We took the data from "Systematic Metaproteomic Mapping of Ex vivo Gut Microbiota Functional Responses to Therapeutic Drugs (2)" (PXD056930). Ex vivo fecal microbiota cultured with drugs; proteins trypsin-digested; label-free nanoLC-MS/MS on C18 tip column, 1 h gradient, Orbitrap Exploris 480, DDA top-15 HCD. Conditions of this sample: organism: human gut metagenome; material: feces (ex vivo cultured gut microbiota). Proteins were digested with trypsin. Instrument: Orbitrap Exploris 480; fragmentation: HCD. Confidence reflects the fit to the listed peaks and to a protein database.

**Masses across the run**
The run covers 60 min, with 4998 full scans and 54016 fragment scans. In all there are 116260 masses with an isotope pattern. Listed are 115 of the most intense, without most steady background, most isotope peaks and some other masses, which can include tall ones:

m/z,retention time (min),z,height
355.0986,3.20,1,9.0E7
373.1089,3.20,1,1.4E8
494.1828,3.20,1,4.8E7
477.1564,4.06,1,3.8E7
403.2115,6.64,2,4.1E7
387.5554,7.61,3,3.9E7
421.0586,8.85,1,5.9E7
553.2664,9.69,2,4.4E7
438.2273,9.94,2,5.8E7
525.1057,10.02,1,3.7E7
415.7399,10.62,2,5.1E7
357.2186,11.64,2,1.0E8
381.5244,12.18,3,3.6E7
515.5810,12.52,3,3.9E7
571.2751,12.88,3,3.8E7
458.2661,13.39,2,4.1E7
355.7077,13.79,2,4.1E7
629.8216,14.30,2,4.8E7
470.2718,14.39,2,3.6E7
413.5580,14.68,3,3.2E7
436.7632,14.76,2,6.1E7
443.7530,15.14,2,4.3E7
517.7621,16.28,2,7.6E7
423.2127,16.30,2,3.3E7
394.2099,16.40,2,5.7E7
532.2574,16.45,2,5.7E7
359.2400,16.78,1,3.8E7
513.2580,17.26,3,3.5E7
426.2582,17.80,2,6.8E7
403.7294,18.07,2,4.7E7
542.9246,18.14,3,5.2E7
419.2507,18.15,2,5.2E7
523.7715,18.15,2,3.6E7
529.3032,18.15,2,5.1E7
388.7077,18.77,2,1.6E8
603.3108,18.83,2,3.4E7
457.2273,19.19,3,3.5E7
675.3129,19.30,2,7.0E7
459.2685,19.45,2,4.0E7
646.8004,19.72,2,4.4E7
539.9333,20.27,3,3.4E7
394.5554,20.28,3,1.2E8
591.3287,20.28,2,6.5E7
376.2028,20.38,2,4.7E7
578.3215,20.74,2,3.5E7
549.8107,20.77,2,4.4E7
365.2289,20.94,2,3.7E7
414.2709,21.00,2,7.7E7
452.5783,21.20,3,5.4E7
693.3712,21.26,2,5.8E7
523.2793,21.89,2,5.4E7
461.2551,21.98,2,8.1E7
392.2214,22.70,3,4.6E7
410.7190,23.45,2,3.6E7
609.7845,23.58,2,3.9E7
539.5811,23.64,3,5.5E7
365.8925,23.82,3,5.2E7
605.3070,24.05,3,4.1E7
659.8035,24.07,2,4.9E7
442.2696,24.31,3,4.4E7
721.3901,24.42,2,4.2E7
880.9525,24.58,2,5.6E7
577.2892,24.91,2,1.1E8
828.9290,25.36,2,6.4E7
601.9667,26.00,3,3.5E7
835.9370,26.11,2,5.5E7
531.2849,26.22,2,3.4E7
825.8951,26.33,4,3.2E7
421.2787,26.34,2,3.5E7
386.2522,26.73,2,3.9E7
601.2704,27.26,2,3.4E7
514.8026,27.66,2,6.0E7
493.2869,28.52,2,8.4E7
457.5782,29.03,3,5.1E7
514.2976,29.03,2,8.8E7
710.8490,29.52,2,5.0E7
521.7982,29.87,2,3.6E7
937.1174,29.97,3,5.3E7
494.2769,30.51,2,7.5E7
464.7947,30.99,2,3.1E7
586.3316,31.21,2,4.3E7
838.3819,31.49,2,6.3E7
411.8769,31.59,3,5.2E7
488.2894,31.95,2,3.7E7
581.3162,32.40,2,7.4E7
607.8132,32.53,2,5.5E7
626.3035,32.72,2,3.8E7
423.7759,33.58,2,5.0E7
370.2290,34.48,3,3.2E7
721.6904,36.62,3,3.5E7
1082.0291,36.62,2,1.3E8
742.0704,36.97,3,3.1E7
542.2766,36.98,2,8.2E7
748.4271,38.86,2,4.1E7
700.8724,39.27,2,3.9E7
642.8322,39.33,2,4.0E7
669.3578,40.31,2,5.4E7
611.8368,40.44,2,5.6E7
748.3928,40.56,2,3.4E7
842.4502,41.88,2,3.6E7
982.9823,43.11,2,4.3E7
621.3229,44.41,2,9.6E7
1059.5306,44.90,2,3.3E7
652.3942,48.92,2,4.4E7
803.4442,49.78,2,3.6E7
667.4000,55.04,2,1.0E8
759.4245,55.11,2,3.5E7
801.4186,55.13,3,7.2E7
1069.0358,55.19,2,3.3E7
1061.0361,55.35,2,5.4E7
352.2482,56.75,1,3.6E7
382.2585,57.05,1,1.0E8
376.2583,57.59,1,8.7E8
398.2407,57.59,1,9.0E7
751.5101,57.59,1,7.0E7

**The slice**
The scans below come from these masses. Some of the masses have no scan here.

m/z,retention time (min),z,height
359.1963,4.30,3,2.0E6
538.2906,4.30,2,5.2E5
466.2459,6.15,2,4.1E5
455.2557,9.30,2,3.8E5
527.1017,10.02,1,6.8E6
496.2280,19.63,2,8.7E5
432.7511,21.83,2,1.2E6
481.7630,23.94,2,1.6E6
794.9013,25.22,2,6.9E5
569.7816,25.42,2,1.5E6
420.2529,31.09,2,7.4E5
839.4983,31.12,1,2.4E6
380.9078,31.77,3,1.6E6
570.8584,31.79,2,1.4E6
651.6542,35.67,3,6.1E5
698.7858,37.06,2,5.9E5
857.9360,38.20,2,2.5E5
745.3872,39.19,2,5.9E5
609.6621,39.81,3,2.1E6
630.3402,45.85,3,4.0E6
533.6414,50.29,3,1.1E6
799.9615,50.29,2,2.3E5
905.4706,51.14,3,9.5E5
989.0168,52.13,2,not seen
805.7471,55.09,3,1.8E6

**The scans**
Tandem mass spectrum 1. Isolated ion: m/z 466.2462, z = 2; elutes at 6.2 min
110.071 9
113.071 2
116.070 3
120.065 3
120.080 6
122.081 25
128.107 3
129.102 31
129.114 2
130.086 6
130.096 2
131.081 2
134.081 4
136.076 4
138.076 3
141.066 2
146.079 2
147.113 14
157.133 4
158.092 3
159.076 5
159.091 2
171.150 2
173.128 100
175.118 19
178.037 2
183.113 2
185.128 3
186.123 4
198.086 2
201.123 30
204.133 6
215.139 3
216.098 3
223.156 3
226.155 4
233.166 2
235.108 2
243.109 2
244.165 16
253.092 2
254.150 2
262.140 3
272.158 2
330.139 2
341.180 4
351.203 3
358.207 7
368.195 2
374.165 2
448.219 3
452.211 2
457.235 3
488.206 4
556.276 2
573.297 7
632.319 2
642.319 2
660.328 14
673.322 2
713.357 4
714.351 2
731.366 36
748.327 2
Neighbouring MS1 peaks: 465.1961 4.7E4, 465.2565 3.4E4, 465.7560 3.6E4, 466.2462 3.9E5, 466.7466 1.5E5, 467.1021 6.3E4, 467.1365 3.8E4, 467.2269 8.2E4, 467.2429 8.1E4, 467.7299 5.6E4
Best hit: SLASSQNPK (confidence 0.99)
Annotation:
129.102,y1-H2O
130.086,y1-NH3
131.081,int(AS-CO)
141.066,int(AS-H2O)
147.113,y1
157.133,int(LA-CO)
159.076,int(AS)
173.128,a2
183.113,b2-H2O
185.128,int(LA)
198.086,int(SQ-H2O)
201.123,b2
216.098,int(SQ)
226.155,y2-H2O
243.109,int(QN)
244.165,y2
254.150,b3-H2O
272.158,b3
330.139,int(SQN)
341.180,b4-H2O
358.207,y3
374.165,int(ASSQ)
457.235,p-H2O 2+
556.276,b6-H2O
573.297,y5
642.319,y6-H2O
660.328,y6
713.357,y7-H2O
731.366,y7

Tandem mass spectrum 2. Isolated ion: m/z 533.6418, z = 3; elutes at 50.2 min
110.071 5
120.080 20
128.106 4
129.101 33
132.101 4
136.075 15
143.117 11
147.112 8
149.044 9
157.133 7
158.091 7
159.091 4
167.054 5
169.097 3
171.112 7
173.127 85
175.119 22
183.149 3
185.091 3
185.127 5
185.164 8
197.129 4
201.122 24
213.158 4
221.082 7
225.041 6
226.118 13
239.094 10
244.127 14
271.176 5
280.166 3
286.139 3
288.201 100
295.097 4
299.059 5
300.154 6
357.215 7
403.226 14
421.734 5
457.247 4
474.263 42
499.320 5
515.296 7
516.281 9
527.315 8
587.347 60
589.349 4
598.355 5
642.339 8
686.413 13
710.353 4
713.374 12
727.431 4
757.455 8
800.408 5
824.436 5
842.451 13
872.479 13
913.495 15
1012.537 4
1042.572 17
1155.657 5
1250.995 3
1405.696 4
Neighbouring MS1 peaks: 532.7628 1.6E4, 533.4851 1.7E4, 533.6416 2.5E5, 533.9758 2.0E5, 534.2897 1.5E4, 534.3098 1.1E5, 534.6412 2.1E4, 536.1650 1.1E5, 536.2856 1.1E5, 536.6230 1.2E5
Best hit: TVDKIGIDAVLADLR (confidence 0.99)
Annotation:
143.117,int(IG-CO)
157.133,int(LA-CO)
158.091,y1-NH3
171.112,int(IG)
173.127,a2
175.119,y1
185.127,int(LA)
185.164,int(VL-CO)
201.122,b2
213.158,int(VL)
244.127,int(DK)
271.176,y2-NH3
286.139,int(GID)
288.201,y2
300.154,int(IDA)
403.226,y3
421.734,b8 2+
457.247,b9 2+
474.263,y4
587.347,y5
686.413,y6
727.431,b7
757.455,y7
824.436,b8-H2O
842.451,b8
872.479,y8
913.495,b9
1042.572,y10
1155.657,y11

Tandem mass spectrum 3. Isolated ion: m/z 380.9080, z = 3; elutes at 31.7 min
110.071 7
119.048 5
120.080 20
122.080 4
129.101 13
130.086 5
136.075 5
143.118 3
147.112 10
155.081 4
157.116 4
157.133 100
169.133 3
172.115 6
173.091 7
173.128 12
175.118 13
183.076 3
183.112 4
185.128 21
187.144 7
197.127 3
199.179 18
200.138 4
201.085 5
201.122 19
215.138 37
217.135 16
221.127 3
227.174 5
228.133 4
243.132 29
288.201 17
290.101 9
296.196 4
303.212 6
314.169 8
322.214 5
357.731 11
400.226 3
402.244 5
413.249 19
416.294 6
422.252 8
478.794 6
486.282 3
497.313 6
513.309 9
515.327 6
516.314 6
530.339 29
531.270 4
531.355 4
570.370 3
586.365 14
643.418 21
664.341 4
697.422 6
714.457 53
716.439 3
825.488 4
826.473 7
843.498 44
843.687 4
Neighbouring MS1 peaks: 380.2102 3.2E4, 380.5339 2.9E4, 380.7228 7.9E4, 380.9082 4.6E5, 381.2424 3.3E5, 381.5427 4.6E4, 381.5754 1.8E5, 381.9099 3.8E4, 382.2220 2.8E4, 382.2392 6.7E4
Best hit: ALIEALNLRK (confidence 0.99)
Annotation:
129.101,y1-H2O
130.086,y1-NH3
147.112,y1
157.133,a2
173.091,int(EA-CO)
183.076,int(EA-H2O)
185.128,b2
199.179,int(LI-CO)
200.138,y3-NH3 2+
201.085,int(EA)
215.138,int(IE-CO)
227.174,int(LI)
228.133,int(LN)
243.132,int(IE)
303.212,y2
314.169,int(IEA)
322.214,y5 2+
357.731,y6 2+
413.249,y7-H2O 2+
416.294,y3
422.252,y7 2+
478.794,y8 2+
497.313,int(LNLR)
513.309,y4-NH3
530.339,y4
643.418,y5
697.422,y6-NH3
714.457,y6
825.488,y7-H2O
826.473,y7-NH3
843.498,y7

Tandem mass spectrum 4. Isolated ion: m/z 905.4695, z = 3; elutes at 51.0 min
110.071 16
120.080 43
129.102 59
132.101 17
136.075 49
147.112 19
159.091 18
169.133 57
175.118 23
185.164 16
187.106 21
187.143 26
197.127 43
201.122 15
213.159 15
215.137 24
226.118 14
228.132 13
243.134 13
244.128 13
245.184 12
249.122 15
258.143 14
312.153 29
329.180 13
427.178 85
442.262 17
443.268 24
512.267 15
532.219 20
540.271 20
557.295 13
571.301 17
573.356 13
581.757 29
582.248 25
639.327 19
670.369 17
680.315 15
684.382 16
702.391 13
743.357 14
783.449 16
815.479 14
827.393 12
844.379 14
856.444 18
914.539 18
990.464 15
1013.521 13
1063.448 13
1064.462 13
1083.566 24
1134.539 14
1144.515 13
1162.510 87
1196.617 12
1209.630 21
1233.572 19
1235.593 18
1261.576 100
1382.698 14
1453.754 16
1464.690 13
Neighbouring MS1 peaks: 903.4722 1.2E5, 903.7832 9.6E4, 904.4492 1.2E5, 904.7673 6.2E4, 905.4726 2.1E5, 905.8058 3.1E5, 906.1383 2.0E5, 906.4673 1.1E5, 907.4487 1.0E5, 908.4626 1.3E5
Best hit: VPTSTHGFYGDVPVDDIVIEKAEIL (confidence 0.99)
Annotation:
110.071,imm. H
120.080,imm. F
132.101,y1
136.075,imm. Y
169.133,a2
185.164,int(IV-CO)
197.127,b2
213.159,int(IV)
215.137,int(IE-CO)
243.134,int(IE)
245.184,y2
258.143,int(EK)
312.153,b6 2+
329.180,int(EKA)
427.178,int(PVDD)
442.262,int(IEKA)
573.356,y5
581.757,b11 2+
639.327,int(PVDDIV)
670.369,y12-NH3 2+
684.382,y6-H2O
702.391,y6
815.479,y7
827.393,b8
844.379,b16 2+
914.539,y8
990.464,b9
1162.510,b11
1233.572,a12
1235.593,b23 2+
1261.576,b12

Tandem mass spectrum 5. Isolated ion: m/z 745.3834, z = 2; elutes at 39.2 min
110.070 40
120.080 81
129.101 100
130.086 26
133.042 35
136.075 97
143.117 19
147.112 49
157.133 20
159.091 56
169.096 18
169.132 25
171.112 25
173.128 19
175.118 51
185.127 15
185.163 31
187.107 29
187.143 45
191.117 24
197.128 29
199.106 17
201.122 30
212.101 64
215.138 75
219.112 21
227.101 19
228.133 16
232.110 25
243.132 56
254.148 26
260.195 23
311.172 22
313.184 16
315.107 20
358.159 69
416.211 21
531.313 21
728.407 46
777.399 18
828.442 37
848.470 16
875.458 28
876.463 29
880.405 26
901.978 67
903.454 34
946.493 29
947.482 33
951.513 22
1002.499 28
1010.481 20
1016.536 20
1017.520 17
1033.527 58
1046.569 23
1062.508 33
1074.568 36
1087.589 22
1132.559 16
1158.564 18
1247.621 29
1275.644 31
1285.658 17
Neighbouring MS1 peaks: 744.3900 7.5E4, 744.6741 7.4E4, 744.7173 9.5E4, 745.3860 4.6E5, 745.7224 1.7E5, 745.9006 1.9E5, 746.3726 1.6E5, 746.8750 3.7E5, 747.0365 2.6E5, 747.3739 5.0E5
Best hit: LEDVSAMNVGDVLK (confidence 0.99)
Annotation:
129.101,y1-H2O
130.086,y1-NH3
147.112,y1
215.138,a2
243.132,b2
260.195,y2
358.159,b3
531.313,y5
875.458,y8
876.463,y8 isotope
946.493,y9
1033.527,y10
1247.621,y12

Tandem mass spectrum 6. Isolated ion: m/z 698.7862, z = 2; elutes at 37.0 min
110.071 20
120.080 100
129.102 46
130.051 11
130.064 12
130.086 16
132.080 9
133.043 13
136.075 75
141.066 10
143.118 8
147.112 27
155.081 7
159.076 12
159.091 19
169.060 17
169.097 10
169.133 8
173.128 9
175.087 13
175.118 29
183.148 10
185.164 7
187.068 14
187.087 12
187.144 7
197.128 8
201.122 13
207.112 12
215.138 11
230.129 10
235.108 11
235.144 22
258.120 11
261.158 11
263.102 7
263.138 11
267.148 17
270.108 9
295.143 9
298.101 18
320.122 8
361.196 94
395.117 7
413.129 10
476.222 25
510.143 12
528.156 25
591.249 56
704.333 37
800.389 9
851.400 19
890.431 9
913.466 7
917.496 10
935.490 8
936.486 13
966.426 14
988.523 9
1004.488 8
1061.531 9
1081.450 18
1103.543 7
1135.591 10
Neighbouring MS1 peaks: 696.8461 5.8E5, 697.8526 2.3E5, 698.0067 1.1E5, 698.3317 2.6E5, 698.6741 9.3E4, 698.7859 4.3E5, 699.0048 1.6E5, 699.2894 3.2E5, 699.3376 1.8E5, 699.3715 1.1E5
Best hit: EGEDDFLN[Deamidated]DWR (confidence 0.99)
Annotation:
120.080,imm. F
159.076,a2
159.091,imm. W
169.060,b2-H2O
175.118,y1
187.068,b2
235.108,int(DF-CO)
261.158,int(FL)
263.102,int(DF)
298.101,b3-H2O
361.196,y2
413.129,b4-H2O
476.222,y3
528.156,b5-H2O
591.249,y4
704.333,y5
851.400,y6
966.426,y7
1081.450,y8

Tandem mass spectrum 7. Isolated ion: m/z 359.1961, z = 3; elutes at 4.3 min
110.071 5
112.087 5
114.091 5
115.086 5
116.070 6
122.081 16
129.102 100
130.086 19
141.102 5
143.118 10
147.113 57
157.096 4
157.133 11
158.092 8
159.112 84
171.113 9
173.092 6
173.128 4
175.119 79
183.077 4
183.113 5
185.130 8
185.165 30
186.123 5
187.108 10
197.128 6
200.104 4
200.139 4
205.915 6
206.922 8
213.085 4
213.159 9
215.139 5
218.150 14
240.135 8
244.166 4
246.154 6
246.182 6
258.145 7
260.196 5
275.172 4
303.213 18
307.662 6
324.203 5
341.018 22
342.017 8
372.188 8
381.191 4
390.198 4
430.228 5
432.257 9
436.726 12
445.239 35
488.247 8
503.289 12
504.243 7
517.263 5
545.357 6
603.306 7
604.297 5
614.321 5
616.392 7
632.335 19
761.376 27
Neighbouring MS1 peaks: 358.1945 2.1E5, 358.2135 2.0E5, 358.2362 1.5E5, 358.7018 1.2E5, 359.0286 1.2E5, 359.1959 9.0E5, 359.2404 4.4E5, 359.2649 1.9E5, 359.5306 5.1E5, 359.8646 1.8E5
Best hit: SVKEEAEKR (confidence 0.99)
Annotation:
112.087,imm. R-NH3
158.092,y1-NH3
159.112,a2
175.119,y1
187.108,b2
303.213,y2
307.662,y5-H2O 2+
372.188,y6-H2O 2+
381.191,y6 2+
432.257,y3
436.726,y7-NH3 2+
445.239,y7 2+
503.289,y4
614.321,y5-H2O
632.335,y5
761.376,y6

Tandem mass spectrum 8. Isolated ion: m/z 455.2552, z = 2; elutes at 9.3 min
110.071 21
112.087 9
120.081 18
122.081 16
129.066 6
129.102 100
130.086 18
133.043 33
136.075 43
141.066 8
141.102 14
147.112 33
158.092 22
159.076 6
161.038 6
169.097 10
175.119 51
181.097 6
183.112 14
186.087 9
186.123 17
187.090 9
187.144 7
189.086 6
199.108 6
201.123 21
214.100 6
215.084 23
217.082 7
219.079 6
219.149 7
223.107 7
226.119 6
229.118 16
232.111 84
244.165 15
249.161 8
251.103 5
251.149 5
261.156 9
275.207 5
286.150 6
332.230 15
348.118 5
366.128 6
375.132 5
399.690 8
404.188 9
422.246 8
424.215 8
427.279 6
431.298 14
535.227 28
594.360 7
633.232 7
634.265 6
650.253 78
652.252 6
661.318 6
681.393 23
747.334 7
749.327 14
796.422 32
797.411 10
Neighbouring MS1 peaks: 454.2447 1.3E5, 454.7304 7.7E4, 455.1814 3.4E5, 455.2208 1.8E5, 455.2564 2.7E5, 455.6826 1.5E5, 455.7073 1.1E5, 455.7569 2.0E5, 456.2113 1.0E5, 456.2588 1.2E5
Best hit: LDSYVGKK (confidence 0.99)
Annotation:
129.102,y1-H2O
130.086,y1-NH3
136.075,imm. Y
147.112,y1
201.123,a2
229.118,b2
275.207,y2
332.230,y3
348.118,int(DSY-H2O)
366.128,int(DSY)
431.298,y4
594.360,y5
681.393,y6
796.422,y7

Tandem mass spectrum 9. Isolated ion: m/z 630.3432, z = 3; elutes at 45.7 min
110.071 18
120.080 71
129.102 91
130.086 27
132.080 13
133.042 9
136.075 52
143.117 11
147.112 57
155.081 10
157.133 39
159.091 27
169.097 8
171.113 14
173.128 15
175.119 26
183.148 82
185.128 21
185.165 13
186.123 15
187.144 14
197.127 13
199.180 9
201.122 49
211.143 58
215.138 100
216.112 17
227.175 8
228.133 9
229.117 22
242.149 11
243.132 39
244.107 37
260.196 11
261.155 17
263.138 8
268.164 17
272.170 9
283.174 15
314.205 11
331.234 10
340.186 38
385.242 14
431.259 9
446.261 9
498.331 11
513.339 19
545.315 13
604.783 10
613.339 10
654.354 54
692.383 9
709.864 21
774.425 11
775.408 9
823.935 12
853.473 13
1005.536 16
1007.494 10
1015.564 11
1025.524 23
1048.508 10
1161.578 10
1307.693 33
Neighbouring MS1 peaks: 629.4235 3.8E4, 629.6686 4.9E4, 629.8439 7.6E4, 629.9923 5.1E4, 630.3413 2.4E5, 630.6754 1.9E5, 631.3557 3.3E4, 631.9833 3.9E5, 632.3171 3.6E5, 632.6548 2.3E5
Best hit: LEPLEPGKGFEFVDAIK (confidence 0.99)
Annotation:
120.080,imm. F
129.102,y1-H2O
130.086,y1-NH3
147.112,y1
215.138,a2
243.132,b2
260.196,y2
283.174,int(PGK)
314.205,y3-NH3
331.234,y3
340.186,b3
446.261,y4
654.354,y12 2+
709.864,y13-H2O 2+
775.408,y14 2+
823.935,y15 2+
1025.524,y9
1307.693,y12

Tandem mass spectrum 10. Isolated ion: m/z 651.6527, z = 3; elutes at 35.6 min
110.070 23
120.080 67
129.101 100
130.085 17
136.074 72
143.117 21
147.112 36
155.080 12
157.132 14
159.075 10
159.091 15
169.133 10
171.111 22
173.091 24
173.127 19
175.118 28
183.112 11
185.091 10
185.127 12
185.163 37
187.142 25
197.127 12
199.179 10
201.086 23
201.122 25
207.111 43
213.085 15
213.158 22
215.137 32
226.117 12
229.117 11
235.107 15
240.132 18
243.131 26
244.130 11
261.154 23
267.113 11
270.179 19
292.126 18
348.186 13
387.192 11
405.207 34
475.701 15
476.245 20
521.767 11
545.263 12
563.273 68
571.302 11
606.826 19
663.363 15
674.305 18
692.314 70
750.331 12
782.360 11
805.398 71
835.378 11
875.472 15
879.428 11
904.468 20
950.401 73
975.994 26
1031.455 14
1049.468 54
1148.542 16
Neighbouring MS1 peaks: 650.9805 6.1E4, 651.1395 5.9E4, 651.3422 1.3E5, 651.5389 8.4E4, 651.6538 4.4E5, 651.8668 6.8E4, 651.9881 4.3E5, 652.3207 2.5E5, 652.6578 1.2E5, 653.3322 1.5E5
Best hit: AEEKTEFDVVLESAGSNK (confidence 0.99)
Annotation:
120.080,imm. F
129.101,y1-H2O
130.085,y1-NH3
147.112,y1
159.075,int(SA)
173.091,a2
185.163,int(VL-CO)
201.086,b2
213.158,int(VL)
215.137,int(LE-CO)
243.131,int(LE)
244.130,y2-NH3
261.154,y2
348.186,y3
387.192,y4-H2O
405.207,y4
475.701,b8 2+
476.245,y5
545.263,y6-H2O
563.273,y6
674.305,y7-H2O
692.314,y7
805.398,y8
835.378,b7
904.468,y9
950.401,b8
1031.455,b9-H2O
1049.468,b9
1148.542,b10

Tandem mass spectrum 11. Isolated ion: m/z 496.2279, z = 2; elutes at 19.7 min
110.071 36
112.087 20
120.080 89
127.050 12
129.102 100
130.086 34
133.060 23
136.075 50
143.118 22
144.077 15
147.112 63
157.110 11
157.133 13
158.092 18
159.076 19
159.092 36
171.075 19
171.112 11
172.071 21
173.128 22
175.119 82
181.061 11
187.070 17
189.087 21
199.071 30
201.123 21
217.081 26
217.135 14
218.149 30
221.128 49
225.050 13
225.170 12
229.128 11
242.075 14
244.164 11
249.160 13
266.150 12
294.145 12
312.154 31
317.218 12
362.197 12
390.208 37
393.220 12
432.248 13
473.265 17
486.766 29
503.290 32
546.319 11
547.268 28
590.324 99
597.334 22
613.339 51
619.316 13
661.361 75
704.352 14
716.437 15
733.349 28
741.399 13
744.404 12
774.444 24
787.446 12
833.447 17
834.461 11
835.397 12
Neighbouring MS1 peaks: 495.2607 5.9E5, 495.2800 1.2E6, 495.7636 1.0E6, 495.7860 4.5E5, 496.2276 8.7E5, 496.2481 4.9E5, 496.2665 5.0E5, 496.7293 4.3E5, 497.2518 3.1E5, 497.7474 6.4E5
Best hit: NGSWDDVAK (confidence 0.99)
Annotation:
129.102,y1-H2O
130.086,y1-NH3
144.077,a2
147.112,y1
159.092,imm. W
172.071,b2
201.123,y2-NH3
218.149,y2
242.075,b3-NH3
317.218,y3
432.248,y4
547.268,y5
733.349,y6

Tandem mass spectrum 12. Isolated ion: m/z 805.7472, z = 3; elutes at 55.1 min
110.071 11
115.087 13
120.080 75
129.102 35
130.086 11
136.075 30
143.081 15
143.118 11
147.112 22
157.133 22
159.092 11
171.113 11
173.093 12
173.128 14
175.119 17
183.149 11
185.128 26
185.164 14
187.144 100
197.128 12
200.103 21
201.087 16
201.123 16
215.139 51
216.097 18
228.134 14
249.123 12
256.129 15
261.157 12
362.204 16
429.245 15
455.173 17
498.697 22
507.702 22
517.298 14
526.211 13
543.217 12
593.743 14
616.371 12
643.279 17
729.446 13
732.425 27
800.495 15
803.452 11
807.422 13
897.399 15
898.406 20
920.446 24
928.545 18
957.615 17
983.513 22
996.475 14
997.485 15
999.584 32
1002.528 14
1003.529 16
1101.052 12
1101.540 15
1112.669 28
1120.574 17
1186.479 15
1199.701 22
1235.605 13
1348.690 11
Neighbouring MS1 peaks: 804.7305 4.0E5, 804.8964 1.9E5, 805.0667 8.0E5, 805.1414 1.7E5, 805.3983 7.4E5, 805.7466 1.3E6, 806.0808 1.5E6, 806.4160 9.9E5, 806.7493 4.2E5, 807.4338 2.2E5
Best hit: TIFTIFTNELDHGSYISSTLR (confidence 0.90)
Annotation:
110.071,imm. H
120.080,imm. F
136.075,imm. Y
175.119,y1
187.144,a2
197.128,b2-H2O
215.139,b2
362.204,b3
920.446,y16 2+
983.513,y9
1101.052,y19 2+
1120.574,y10
1235.605,y11
1348.690,y12

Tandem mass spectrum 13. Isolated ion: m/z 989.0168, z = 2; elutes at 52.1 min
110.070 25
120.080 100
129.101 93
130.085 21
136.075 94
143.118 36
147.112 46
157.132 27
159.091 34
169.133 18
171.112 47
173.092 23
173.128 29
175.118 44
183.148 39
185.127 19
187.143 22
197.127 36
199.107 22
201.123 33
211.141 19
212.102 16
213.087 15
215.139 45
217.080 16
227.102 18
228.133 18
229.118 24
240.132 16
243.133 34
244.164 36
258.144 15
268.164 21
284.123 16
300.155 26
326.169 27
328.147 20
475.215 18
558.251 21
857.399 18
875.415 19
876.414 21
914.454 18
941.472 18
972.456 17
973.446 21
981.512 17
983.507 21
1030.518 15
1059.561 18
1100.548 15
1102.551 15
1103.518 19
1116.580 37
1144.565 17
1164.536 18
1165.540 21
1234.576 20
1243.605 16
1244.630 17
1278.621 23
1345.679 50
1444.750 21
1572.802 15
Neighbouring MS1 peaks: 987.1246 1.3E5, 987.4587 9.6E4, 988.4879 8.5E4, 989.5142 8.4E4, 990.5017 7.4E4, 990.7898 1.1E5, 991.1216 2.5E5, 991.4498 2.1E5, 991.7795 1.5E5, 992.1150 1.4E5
Best hit: GLSFGAVTQGETLIAEEVR (confidence 0.95)
Annotation:
120.080,imm. F
143.118,a2
171.112,b2
175.118,y1
228.133,int(GAV)
240.132,b3-H2O
258.144,b3
1059.561,y9
1116.580,y10
1243.605,b13-H2O
1244.630,y11
1345.679,y12
1444.750,y13
1572.802,y15

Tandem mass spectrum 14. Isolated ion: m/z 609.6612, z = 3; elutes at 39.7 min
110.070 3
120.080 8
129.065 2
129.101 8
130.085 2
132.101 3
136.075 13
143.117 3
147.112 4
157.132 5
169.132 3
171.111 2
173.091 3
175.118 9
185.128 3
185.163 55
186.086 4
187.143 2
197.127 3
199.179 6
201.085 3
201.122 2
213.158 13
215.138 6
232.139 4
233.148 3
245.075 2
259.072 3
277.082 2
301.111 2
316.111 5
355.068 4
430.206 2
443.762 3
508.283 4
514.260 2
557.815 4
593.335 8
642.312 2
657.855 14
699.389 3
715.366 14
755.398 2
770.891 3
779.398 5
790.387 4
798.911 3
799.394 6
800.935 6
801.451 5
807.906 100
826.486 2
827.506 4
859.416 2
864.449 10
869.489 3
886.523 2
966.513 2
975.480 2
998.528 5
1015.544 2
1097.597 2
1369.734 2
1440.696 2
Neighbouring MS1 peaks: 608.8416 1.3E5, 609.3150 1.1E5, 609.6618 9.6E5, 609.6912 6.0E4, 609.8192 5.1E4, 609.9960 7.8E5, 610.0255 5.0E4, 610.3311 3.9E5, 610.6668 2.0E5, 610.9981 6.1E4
Best hit: VIGQDEAVEAVSNAIRR (confidence 0.99)
Annotation:
143.117,int(IG-CO)
157.132,int(AI-CO)
171.111,int(IG)
173.091,int(EA-CO)
175.118,y1
185.128,int(AI)
185.163,a2
186.086,int(GQ)
201.085,int(EA)
213.158,b2
245.075,int(DE)
301.111,int(GQD)
316.111,int(DEA)
443.762,y8 2+
508.283,y9 2+
557.815,y10 2+
593.335,y11 2+
657.855,y12 2+
699.389,y6-NH3
715.366,y13 2+
770.891,y14-NH3 2+
779.398,y14 2+
799.394,y15-NH3 2+
807.906,y15 2+
864.449,y16 2+
869.489,y8-NH3
886.523,y8
998.528,y9-NH3
1097.597,y10-NH3

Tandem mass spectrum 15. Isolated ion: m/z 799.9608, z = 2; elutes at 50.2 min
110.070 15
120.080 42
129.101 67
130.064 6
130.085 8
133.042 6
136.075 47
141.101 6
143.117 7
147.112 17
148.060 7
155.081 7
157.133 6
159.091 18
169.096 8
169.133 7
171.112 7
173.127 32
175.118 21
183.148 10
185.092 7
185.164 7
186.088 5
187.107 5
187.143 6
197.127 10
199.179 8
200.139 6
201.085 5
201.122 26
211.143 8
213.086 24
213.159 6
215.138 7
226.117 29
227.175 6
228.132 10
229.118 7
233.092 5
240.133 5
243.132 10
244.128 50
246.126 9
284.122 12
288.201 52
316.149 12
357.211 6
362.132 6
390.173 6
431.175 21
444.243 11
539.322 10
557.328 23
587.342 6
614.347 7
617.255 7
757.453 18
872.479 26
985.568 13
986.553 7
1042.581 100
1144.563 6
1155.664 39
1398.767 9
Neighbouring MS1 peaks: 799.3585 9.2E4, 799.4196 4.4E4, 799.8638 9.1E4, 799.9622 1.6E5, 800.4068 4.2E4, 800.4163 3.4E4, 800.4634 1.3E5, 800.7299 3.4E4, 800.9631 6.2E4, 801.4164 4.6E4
The same neutral mass as scan 2, in a different charge state and at about the same time. Shared peaks include scan 2's b2, y1, y2, y5, y7, y8, y10 and y11.
Best hit: TVDKIGIDAVLADLR (confidence 0.99)
Annotation:
173.127,a2
175.118,y1
201.122,b2
288.201,y2
316.149,b3
357.211,int(DKI)
444.243,b4
539.322,b5-H2O
557.328,b5
587.342,y5
614.347,b6
757.453,y7
872.479,y8
985.568,y9
1042.581,y10
1155.664,y11

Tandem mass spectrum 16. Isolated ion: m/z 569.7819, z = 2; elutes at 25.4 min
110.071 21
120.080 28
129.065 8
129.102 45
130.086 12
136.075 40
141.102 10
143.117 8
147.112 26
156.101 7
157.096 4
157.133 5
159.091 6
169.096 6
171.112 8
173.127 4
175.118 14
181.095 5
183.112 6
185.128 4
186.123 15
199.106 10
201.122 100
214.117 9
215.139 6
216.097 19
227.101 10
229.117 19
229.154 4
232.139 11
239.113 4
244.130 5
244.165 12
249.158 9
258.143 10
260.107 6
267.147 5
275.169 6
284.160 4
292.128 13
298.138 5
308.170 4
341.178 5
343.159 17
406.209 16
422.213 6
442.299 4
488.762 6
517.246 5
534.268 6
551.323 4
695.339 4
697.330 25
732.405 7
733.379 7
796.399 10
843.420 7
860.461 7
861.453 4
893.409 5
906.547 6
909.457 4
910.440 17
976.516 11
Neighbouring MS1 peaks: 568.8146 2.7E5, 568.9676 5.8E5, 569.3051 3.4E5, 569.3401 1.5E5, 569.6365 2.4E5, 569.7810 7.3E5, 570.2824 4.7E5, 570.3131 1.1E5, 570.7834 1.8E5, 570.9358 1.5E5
Best hit: DINVYQMQK (confidence 0.99)
Annotation:
129.102,y1-H2O
130.086,y1-NH3
136.075,imm. Y
147.112,y1
186.123,int(NV-CO)
201.122,a2
214.117,int(NV)
229.117,b2
258.143,y2-NH3
260.107,int(QM)
275.169,y2
292.128,int(YQ)
343.159,b3
406.209,y3
517.246,y4-NH3
534.268,y4
697.330,y5
796.399,y6
893.409,y7-NH3
910.440,y7

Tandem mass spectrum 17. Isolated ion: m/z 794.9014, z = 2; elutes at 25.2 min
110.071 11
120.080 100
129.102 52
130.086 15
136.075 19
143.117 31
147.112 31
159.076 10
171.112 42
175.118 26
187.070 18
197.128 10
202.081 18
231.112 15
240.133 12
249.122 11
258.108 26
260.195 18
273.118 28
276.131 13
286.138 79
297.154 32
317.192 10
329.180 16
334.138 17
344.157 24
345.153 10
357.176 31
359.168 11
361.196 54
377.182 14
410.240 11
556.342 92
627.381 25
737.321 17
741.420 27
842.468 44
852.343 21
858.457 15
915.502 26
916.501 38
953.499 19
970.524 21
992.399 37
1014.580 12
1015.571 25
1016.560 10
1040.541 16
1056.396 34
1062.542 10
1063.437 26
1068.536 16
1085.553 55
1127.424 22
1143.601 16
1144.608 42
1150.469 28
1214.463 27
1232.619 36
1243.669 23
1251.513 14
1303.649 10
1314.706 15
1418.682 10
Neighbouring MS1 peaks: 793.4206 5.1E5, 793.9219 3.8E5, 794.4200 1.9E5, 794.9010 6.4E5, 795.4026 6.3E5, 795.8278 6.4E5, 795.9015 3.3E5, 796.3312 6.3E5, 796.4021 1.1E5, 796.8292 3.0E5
Best hit: VADAFDQTNAPAQIK (confidence 0.99)
Annotation:
120.080,imm. F
129.102,y1-H2O
130.086,y1-NH3
143.117,a2
147.112,y1
159.076,int(AD-CO)
171.112,b2
187.070,int(AD)
240.133,int(APA)
258.108,int(ADA)
260.195,y2
286.138,b3
297.154,int(PAQ)
329.180,a4
334.138,int(DAF)
344.157,int(QTN)
357.176,b4
410.240,int(PAQI)
556.342,y5
627.381,y6
741.420,y7
842.468,y8
953.499,y9-NH3
970.524,y9
1085.553,y10
1232.619,y11
1303.649,y12
1418.682,y13

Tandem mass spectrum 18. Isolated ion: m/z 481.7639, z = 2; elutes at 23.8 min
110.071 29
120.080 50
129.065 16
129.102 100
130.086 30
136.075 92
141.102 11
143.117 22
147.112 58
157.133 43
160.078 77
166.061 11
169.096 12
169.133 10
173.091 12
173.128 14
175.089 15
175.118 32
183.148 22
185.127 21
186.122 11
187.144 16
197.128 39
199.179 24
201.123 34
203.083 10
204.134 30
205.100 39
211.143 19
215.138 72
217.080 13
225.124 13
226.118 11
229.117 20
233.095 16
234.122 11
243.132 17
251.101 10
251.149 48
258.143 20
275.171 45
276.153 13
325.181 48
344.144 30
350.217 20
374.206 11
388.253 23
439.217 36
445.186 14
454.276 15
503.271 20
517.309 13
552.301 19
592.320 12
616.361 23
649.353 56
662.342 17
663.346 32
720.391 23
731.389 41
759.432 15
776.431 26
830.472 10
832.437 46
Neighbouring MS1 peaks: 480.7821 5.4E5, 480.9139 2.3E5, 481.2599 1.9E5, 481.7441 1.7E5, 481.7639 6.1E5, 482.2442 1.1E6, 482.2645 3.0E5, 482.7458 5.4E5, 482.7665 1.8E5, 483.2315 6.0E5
Best hit: no peptide assigned

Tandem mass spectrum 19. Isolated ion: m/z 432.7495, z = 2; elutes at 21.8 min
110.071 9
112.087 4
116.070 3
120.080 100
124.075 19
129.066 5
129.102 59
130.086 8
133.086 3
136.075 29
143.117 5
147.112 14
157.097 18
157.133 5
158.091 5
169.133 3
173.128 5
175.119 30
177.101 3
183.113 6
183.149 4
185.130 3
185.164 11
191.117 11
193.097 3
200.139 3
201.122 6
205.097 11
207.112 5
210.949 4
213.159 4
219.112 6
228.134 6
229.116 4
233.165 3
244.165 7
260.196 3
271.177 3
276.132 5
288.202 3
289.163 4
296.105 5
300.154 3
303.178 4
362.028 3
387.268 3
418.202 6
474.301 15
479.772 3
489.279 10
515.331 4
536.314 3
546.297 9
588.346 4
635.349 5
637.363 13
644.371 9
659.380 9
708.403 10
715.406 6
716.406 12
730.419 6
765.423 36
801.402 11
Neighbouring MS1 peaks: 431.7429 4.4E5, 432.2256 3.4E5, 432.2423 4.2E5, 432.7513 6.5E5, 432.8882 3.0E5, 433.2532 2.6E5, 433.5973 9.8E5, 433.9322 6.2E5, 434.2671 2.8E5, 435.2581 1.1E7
Best hit: VGAYSVIR (confidence 0.99)
Annotation:
112.087,imm. R-NH3
129.102,a2
136.075,imm. Y
157.097,b2
158.091,y1-NH3
175.119,y1
200.139,a3
228.134,b3
271.177,y2-NH3
288.202,y2
387.268,y3
474.301,y4
637.363,y5
708.403,y6
765.423,y7
Probable second peptide in the scan: KVIDLALKENR, charge 3, m/z 433.60; its peaks: y2 289.163, y3 418.202, y4 546.297, y5 659.380, y6 730.419

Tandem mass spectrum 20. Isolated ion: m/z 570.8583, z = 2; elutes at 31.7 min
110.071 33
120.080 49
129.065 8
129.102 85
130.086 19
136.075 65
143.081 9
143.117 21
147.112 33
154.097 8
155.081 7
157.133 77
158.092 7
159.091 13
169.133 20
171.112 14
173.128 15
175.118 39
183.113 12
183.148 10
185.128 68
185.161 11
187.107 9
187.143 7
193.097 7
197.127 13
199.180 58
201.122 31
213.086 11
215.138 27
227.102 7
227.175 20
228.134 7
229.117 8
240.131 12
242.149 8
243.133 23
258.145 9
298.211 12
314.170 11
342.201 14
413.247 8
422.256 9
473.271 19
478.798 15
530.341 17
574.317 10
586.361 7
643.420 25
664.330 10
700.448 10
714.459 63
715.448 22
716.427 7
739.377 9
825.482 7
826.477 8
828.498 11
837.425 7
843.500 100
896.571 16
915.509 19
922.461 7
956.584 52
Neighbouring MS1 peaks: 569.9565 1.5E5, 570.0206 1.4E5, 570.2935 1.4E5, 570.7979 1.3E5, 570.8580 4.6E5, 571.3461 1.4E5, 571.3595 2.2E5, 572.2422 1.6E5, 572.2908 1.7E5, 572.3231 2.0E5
Same neutral mass as scan 3, in a different charge state and at about the same time. Shared peaks include that scan's b2, y1, y4, y5, y6, y7, y7 2+ and y8 2+.
Best hit: ALIEALNLRK (confidence 0.99)
Annotation:
129.102,y1-H2O
130.086,y1-NH3
147.112,y1
157.133,a2
185.128,b2
298.211,b3
314.170,int(IEA)
413.247,y7-H2O 2+
422.256,y7 2+
478.798,y8 2+
530.341,y4
643.420,y5
714.459,y6
826.477,y7-NH3
843.500,y7
956.584,y8

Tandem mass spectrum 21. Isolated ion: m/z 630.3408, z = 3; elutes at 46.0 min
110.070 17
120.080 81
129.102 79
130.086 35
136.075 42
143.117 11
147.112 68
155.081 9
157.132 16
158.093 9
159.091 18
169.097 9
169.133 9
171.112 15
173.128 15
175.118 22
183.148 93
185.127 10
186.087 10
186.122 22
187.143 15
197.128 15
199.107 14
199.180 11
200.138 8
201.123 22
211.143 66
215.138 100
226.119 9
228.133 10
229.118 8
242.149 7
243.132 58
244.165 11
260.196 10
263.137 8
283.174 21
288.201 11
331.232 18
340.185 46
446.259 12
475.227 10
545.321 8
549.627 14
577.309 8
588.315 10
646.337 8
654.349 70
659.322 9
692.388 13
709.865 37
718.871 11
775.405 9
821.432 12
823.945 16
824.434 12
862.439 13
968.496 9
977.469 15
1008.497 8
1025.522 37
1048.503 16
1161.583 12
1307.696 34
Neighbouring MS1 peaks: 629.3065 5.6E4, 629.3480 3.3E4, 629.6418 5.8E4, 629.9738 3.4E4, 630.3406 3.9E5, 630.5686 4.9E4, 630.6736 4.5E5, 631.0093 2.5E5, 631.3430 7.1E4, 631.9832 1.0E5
The same precursor as scan 9 and at about the same time. Shared peaks include scan 9's y2, y3, y4, y9, y12, y12 2+, y14 2+ and y15 2+.
Best hit: LEPLEPGKGFEFVDAIK (confidence 0.99)
Annotation:
120.080,imm. F
129.102,y1-H2O
130.086,y1-NH3
147.112,y1
155.081,int(PG)
157.132,int(AI-CO)
183.148,int(PL-CO)
185.127,int(AI)
186.122,int(GK)
211.143,int(PL)
215.138,a2
243.132,b2
260.196,y2
283.174,int(PGK)
331.232,y3
340.185,b3
446.259,y4
545.321,y5
549.627,y15 3+
577.309,y10 2+
654.349,y12 2+
692.388,y6
709.865,y13-H2O 2+
718.871,y13 2+
775.405,y14 2+
821.432,y7
823.945,y15 2+
968.496,y8
1008.497,y9-NH3
1025.522,y9
1307.696,y12

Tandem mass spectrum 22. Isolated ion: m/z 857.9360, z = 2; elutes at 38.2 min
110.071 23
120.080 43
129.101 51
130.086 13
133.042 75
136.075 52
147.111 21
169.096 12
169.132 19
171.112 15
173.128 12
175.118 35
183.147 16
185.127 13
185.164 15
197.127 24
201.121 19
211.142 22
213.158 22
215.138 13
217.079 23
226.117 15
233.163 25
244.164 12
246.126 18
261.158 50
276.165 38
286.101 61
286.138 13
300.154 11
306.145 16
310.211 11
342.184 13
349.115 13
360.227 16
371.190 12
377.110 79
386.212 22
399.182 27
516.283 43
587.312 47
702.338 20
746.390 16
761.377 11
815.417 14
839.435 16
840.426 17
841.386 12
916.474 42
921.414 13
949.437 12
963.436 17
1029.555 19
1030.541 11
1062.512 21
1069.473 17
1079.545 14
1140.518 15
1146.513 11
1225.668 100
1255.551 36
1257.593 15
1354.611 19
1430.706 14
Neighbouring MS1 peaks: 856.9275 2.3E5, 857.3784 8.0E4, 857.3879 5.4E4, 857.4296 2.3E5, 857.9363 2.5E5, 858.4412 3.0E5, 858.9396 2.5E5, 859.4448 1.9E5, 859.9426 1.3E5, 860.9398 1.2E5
Best hit: TDC[Carbamidomethyl]IPVITLDGPAASGK (confidence 0.99)
Annotation:
129.101,y1-H2O
130.086,y1-NH3
133.042,imm. C(cam)
147.111,y1
217.079,b2
226.117,int(GPA)
286.138,int(LDG)
310.211,int(IPV)
349.115,a3
377.110,b3
587.312,y7
702.338,y8
815.417,y9
916.474,y10
1029.555,y11
1225.668,y13

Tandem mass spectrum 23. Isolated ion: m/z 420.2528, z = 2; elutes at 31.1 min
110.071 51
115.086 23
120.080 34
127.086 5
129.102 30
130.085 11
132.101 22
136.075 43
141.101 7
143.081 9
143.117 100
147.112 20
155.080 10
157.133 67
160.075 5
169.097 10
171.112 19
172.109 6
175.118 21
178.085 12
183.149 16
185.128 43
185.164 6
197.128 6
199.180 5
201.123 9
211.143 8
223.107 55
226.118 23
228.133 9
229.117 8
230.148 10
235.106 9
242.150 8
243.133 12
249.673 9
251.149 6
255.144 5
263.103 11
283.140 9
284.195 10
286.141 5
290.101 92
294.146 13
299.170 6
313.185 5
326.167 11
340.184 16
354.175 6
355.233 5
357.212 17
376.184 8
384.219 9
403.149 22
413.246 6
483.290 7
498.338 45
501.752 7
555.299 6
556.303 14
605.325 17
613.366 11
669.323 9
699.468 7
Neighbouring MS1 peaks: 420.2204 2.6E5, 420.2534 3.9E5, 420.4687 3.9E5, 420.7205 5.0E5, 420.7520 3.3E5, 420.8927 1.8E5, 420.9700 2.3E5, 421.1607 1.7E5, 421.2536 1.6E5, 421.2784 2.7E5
Best hit: ALVAAGPQL (confidence 0.95)
Annotation:
132.101,y1
157.133,a2
185.128,b2
242.150,y2-H2O
243.133,y2-NH3
284.195,b3
340.184,y3-NH3
355.233,b4
357.212,y3
483.290,b6
556.303,y6

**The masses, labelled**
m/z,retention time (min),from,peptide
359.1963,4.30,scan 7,SVKEEAEKR
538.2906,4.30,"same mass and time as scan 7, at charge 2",SVKEEAEKR
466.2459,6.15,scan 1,SLASSQNPK
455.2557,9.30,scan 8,LDSYVGKK
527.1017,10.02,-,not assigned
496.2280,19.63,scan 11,NGSWDDVAK
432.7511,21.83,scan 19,VGAYSVIR
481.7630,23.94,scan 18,not assigned
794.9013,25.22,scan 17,VADAFDQTNAPAQIK
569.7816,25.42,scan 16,DINVYQMQK
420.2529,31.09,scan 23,ALVAAGPQL
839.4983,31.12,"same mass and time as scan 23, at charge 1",ALVAAGPQL
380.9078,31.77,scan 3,ALIEALNLRK
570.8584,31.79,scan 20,ALIEALNLRK
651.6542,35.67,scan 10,AEEKTEFDVVLESAGSNK
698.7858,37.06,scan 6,EGEDDFLN[Deamidated]DWR
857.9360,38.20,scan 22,TDC[Carbamidomethyl]IPVITLDGPAASGK
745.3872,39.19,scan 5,LEDVSAMNVGDVLK
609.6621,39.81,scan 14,VIGQDEAVEAVSNAIRR
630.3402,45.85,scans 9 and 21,LEPLEPGKGFEFVDAIK
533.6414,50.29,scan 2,TVDKIGIDAVLADLR
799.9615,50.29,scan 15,TVDKIGIDAVLADLR
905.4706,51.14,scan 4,VPTSTHGFYGDVPVDDIVIEKAEIL
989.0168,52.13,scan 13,GLSFGAVTQGETLIAEEVR
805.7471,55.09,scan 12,TIFTIFTNELDHGSYISSTLR